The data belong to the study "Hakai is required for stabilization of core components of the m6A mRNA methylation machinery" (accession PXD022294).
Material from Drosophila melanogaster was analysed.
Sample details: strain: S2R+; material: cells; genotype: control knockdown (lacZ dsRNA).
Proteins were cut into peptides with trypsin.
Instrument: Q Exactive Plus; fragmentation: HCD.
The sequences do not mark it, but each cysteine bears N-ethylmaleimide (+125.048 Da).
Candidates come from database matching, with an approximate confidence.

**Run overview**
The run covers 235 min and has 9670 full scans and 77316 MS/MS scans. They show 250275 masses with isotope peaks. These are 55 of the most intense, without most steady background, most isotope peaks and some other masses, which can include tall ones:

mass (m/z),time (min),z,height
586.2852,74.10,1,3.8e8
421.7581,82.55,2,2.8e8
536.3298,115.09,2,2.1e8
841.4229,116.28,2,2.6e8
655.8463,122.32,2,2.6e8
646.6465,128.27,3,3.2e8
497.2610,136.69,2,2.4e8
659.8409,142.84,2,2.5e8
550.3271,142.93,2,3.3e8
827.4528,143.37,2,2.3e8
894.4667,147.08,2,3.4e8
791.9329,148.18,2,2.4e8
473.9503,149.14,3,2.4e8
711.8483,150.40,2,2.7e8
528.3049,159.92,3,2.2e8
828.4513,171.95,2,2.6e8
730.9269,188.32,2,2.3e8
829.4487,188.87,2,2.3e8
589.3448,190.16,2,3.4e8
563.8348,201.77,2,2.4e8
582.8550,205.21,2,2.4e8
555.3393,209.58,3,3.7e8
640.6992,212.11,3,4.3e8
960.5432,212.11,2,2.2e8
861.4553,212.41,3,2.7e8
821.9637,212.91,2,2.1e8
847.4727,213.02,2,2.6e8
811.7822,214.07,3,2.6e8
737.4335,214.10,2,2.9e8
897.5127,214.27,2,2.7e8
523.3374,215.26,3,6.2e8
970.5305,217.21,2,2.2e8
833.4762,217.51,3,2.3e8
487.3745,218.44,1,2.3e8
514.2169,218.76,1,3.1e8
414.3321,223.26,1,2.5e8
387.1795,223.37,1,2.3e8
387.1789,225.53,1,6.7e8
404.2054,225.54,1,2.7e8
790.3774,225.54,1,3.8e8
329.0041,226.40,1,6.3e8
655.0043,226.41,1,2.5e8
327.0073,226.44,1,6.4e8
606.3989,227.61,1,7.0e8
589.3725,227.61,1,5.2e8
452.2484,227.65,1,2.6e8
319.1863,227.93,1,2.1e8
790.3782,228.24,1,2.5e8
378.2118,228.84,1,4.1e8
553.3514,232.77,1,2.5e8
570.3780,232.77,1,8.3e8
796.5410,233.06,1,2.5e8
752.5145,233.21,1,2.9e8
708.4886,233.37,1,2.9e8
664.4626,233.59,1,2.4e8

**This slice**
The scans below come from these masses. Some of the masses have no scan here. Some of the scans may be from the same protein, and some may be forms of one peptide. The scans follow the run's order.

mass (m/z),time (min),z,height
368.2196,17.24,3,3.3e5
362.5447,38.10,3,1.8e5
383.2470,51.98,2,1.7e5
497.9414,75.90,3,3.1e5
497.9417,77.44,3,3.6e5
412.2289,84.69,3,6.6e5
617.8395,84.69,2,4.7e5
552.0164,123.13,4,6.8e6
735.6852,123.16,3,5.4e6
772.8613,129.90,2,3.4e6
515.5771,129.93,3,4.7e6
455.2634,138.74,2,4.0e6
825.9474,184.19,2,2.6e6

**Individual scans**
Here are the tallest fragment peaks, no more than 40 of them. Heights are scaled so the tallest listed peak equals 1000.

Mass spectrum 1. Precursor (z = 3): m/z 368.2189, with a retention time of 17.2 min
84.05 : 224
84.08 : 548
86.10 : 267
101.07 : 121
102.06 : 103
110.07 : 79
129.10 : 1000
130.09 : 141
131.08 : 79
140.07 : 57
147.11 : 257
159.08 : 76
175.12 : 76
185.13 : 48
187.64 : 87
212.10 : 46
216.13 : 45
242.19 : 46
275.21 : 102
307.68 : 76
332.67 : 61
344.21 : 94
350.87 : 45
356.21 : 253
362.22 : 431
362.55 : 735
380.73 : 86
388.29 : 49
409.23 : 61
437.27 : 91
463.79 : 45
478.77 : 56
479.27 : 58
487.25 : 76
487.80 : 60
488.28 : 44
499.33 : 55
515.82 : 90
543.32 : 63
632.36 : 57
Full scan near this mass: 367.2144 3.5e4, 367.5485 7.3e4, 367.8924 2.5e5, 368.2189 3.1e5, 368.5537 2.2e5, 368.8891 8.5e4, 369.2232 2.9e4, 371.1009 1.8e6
Likeliest peptide: QTLKEEVKK
ID confidence: very strong, 99%
Peak labels: 84.05 imm E-H2O, 84.08 imm K-NH3, 86.10 imm L/I, 101.07 a1, 102.06 imm E, 129.10 y1-H2O, 130.09 y1-NH3, 147.11 y1, 187.64 y3++, 212.10 b2-H2O, 242.19 internal LK, 275.21 y2, 307.68 y5-H2O++, 362.22 parent-H2O+++, 362.55 parent-NH3+++, 380.73 y6++, 437.27 y7++, 478.77 b8++, 487.80 y8++, 632.36 y5

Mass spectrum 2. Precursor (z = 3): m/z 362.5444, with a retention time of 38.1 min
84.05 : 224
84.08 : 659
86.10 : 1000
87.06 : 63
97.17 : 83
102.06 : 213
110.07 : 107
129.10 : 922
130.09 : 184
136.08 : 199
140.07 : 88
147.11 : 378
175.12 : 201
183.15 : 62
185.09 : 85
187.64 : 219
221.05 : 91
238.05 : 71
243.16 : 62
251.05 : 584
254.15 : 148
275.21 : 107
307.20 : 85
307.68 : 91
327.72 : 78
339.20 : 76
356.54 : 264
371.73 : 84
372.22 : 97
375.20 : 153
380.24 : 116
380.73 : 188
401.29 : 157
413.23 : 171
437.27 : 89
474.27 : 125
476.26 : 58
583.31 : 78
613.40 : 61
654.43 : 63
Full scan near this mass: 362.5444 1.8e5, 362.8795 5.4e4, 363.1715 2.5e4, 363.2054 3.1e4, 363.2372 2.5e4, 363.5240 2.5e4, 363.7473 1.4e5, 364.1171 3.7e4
Compared with scan 1, the neutral mass is about 17.02 Da lighter. Shared peaks include scan 1's y1, y2, y3++, y6++ and y7++.
Likeliest peptide: (-17.03)-QTLKEEVKK
ID confidence: very strong, 99%
Peak labels: 84.05 a1, 84.08 imm K-NH3, 86.10 imm L/I, 102.06 imm E, 129.10 y1-H2O, 130.09 y1-NH3, 147.11 y1, 185.09 a2, 187.64 y3++, 243.16 y4-H2O++, 275.21 y2, 307.68 y5-H2O++, 356.54 parent-H2O+++, 371.73 y6-H2O++, 372.22 y6-NH3++, 380.73 y6++, 437.27 y7++, 583.31 b5

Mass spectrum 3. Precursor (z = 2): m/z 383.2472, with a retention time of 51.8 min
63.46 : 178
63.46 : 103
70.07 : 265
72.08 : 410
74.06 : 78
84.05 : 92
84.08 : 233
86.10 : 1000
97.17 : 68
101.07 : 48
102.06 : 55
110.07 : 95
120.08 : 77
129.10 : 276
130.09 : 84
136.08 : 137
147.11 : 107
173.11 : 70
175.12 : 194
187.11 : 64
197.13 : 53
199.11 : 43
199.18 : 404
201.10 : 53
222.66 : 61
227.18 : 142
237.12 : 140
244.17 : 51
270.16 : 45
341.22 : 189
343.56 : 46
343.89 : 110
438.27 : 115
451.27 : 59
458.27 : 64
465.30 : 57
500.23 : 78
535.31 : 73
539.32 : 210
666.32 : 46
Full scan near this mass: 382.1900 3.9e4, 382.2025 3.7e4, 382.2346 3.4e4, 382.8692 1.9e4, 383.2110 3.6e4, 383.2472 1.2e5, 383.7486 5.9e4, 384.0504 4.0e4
Likeliest peptide: LITPPPK
ID confidence: very strong, 99%
Peak labels: 70.07 imm P, 74.06 imm T, 84.08 imm K-NH3, 86.10 imm L/I, 129.10 y1-H2O, 130.09 y1-NH3, 147.11 y1, 199.11 internal TP, 199.18 a2, 227.18 b2, 244.17 y2, 270.16 y5++, 341.22 y3, 438.27 y4, 539.32 y5

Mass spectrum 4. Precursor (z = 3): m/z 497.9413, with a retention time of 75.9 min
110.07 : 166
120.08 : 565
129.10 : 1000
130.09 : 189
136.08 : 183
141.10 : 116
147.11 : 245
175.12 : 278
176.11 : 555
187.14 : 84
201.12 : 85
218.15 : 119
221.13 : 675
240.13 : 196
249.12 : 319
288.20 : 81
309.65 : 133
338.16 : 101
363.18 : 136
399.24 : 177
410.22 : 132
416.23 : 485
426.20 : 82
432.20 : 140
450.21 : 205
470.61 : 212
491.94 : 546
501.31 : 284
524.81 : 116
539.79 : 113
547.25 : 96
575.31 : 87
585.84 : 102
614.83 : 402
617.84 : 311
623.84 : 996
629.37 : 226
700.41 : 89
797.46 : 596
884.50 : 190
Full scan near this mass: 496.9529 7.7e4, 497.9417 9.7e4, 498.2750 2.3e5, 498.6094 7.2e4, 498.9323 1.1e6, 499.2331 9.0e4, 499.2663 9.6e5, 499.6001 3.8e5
Likeliest peptide: EKADIM(+15.99)DKLTIAK
ID confidence: strong, 90%
Peak labels: 129.10 y1-H2O, 130.09 y1-NH3, 147.11 y1, 201.12 y2-NH3, 218.15 y2, 240.13 b2-H2O, 426.20 b4-H2O, 491.94 parent-H2O+++, 524.81 y9++, 585.84 y11-CH4SO++, 617.84 y11++
Likely interfering peptide: FTPAGHSPAGAGGVIR (3+, m/z 498.93): 175.12 y1, 249.12 b2, 288.20 y2, 501.31 y5, 629.37 y7, 700.41 y8, 797.46 y9, 884.50 y10

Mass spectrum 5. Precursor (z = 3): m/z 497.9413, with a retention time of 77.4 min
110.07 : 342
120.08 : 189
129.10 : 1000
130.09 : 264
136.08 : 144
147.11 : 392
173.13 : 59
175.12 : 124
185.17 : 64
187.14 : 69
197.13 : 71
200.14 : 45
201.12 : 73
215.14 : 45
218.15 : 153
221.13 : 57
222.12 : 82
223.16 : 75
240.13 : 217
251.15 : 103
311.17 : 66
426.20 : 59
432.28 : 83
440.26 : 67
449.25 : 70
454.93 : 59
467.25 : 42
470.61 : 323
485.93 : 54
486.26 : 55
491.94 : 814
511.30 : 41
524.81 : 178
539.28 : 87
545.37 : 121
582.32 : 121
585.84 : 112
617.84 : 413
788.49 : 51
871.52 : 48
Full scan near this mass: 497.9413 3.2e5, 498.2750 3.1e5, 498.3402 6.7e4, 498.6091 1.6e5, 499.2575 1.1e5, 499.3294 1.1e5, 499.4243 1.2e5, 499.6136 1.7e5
The same precursor as scan 4, but 2 min later. Shared peaks include scan 4's y1, y2, y9++ and y11++.
Likeliest peptide: EKADIM(+15.99)DKLTIAK
ID confidence: very strong, 99%
Peak labels: 129.10 y1-H2O, 130.09 y1-NH3, 147.11 y1, 187.14 internal LT-CO, 197.13 internal LT-H2O, 200.14 y2-H2O, 201.12 y2-NH3, 215.14 internal LT, 218.15 y2, 240.13 b2-H2O, 311.17 b3-H2O, 426.20 b4-H2O, 432.28 y4, 454.93 y12+++, 491.94 parent-H2O+++, 524.81 y9++, 539.28 b5-H2O, 545.37 y5, 582.32 y10++, 585.84 y11-CH4SO++, 617.84 y11++, 788.49 y7, 871.52 y8-CH4SO

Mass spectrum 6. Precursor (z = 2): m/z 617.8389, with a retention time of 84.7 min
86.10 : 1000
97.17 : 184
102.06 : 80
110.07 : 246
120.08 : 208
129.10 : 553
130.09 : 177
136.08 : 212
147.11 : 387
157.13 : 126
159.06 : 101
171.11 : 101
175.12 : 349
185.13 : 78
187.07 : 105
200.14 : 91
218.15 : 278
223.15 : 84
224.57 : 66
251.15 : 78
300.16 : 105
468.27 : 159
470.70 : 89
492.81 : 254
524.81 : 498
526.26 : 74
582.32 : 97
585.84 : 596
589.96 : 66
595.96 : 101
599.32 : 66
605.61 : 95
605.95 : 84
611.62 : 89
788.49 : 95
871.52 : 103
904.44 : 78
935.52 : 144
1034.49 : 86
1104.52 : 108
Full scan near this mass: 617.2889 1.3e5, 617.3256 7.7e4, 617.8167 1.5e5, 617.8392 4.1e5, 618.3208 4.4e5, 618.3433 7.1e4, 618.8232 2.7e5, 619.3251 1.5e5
Relative to scan 4, this peptide measures about 257.14 Da lighter. Shared peaks include that scan's y1, y2 and y9++.
Likeliest peptide: ADIM(+15.99)DKLTIAK
ID confidence: very strong, 99%
Peak labels: 86.10 imm L/I, 129.10 y1-H2O, 130.09 y1-NH3, 147.11 y1, 157.13 internal IA-CO, 185.13 internal IA, 187.07 b2, 200.14 y2-H2O, 218.15 y2, 300.16 b3, 468.27 y8++, 492.81 y9-CH4SO++, 524.81 y9++, 582.32 y10++, 585.84 parent-CH4SO++, 788.49 y7, 871.52 y8-CH4SO, 904.44 b8, 935.52 y8

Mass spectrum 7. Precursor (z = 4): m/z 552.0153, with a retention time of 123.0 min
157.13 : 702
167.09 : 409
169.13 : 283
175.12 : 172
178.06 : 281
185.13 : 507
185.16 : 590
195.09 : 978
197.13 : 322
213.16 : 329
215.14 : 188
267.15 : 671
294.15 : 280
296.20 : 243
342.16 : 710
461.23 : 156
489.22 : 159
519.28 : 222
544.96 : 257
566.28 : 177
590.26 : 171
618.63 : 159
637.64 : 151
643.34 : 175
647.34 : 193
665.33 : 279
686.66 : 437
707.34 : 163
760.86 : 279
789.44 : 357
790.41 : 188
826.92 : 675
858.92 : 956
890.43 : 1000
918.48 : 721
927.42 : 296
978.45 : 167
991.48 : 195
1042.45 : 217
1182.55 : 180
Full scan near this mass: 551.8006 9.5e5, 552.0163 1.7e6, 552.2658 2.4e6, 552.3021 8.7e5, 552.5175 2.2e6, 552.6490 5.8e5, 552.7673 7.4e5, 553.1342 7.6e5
Likeliest peptide: FFGHPVVLEHDGYGDQLM(+15.99)K
ID confidence: very strong, 99%
Peak labels: 267.15 a2, 294.15 y2, 296.20 internal PVV, 342.16 internal FGH, 461.23 a4, 489.22 b4, 590.26 y10++, 618.63 y16+++, 637.64 y17+++, 643.34 y6-CH4SO, 686.66 y18+++, 707.34 y6, 760.86 y13++, 826.92 y15-CH4SO++, 858.92 y15++, 927.42 y8, 978.45 y9-CH4SO, 1042.45 y9

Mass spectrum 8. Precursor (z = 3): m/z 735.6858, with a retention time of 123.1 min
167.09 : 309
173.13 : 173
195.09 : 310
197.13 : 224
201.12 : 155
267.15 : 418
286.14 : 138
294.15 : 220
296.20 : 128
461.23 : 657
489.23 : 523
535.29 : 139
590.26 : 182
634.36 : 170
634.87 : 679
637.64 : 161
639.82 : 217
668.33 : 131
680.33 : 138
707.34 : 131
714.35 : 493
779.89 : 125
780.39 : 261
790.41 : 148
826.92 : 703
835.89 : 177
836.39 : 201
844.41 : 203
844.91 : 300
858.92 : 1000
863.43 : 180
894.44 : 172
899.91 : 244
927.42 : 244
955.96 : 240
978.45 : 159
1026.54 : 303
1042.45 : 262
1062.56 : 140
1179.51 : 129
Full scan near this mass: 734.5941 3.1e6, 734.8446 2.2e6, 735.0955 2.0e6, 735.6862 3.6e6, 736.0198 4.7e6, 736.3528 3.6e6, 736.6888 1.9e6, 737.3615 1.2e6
The same neutral mass as scan 7, at another charge and at about the same time. Recurring here: that scan's b4, y2, y6, y8, y9, y10++, y15++ and y17+++.
Likeliest peptide: FFGHPVVLEHDGYGDQLM(+15.99)K
ID confidence: very strong, 99%
Peak labels: 167.09 internal GH-CO, 195.09 internal GH, 197.13 internal PV, 267.15 a2, 294.15 y2, 296.20 internal PVV, 461.23 a4, 489.23 b4, 535.29 y4, 590.26 y10++, 637.64 y17+++, 639.82 b11++, 668.33 b12++, 707.34 y6, 714.35 parent-CH4SO+++, 826.92 y15-CH4SO++, 835.89 b15++, 836.39 b15++ iso1, 858.92 y15++, 863.43 y8-CH4SO, 899.91 b16++, 927.42 y8, 955.96 y17++, 978.45 y9-CH4SO, 1026.54 b9, 1042.45 y9, 1179.51 y10

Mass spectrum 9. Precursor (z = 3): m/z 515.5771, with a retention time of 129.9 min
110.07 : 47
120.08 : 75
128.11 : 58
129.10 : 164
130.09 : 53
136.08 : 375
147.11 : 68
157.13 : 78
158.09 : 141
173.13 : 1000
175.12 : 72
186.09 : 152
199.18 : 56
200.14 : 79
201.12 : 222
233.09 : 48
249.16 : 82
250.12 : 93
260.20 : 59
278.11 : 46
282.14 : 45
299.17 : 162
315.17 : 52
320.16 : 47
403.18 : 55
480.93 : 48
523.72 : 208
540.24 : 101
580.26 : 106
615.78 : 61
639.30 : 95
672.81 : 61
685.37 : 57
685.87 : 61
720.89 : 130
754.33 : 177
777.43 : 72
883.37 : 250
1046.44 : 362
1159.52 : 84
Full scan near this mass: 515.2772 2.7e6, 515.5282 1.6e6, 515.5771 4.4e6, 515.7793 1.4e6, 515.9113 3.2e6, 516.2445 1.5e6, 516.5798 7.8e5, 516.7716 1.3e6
Likeliest peptide: SLNALYEDVHCR
ID confidence: very strong, 99%
Peak labels: 110.07 imm H, 136.08 imm Y, 158.09 y1-NH3, 173.13 a2, 175.12 y1, 186.09 internal NA, 201.12 b2, 299.17 internal LNA, 315.17 b3, 320.16 y4++, 403.18 y2, 523.72 y7++, 540.24 y3, 580.26 y8++, 615.78 y9++, 639.30 y4, 672.81 y10++, 754.33 y5, 883.37 y6, 1046.44 y7, 1159.52 y8

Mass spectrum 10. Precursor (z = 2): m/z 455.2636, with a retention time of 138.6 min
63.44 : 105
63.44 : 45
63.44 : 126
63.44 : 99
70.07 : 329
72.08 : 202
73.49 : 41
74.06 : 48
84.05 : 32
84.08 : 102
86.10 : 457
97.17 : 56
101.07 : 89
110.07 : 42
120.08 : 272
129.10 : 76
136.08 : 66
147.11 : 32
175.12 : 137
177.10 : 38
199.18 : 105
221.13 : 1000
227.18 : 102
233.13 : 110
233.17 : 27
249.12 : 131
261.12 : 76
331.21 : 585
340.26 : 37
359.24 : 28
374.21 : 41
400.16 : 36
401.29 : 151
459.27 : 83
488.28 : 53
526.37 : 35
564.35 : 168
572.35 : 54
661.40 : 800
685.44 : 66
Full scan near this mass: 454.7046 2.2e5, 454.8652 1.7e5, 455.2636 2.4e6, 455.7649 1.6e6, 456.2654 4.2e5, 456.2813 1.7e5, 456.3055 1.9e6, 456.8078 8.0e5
Likeliest peptide: TFPYLIR
ID confidence: strong, 95%
Peak labels: 70.07 imm P, 74.06 a1, 86.10 imm L/I, 120.08 imm F, 136.08 imm Y, 175.12 y1, 199.18 internal LI-CO, 221.13 a2, 227.18 internal LI, 233.13 internal PY-CO, 249.12 b2, 261.12 internal PY, 331.21 y5++, 374.21 internal PYL, 401.29 y3, 564.35 y4, 661.40 y5

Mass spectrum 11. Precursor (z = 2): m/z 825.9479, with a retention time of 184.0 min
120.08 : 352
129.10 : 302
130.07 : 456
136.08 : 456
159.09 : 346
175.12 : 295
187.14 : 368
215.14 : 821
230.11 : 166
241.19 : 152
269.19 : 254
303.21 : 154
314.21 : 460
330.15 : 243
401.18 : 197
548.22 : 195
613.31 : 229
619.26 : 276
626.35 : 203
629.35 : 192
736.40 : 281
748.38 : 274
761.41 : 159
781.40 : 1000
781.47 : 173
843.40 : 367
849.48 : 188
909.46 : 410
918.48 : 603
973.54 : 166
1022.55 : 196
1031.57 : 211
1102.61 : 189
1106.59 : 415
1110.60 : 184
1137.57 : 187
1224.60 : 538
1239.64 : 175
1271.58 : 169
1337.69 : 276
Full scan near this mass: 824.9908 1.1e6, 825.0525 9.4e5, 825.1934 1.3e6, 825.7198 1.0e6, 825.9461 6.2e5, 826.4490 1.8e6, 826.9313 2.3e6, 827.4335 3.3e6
Likeliest peptide: TLVLSDIQPAPICR
ID confidence: very strong, 99%
Peak labels: 175.12 y1, 187.14 a2, 215.14 b2, 314.21 b3, 613.31 y4, 629.35 b6, 781.40 y6, 909.46 y7, 1022.55 y8, 1137.57 y9, 1224.60 y10, 1337.69 y11
Likely interfering peptide: ALTQENFIYGDLIR (2+, m/z 826.93): 736.40 y6, 849.48 y7, 1110.60 y9, 1239.64 y10

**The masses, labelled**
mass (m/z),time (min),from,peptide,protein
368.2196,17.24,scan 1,QTLKEEVKK,Bruce
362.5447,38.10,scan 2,(-17.03)-QTLKEEVKK,Bruce
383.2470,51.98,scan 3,LITPPPK,Bruce
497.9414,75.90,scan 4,EKADIM(+15.99)DKLTIAK,Bruce
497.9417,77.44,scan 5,EKADIM(+15.99)DKLTIAK,Bruce
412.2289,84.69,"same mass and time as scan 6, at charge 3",ADIM(+15.99)DKLTIAK,Bruce
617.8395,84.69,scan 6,ADIM(+15.99)DKLTIAK,Bruce
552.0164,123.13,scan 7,FFGHPVVLEHDGYGDQLM(+15.99)K,Bruce
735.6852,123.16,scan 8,FFGHPVVLEHDGYGDQLM(+15.99)K,Bruce
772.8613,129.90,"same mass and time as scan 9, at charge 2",SLNALYEDVHCR,Bruce
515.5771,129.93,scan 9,SLNALYEDVHCR,Bruce
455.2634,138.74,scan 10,TFPYLIR,Bruce
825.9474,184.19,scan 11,TLVLSDIQPAPICR,Bruce

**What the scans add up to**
- Scans 1, 2, 3, 4, 5, 6, 7, 8, 9, 10 and 11: 8 peptides of Dual E2 ubiquitin-conjugating enzyme/E3 ubiquitin-protein ligase BIRC6 (Bruce, A0A0B4KG50). These scans cover residues 1593-1599, 1714-1735, 1831-1837, 1903-1916, 1940-1958 and 1973-1984 of its 4976 residues.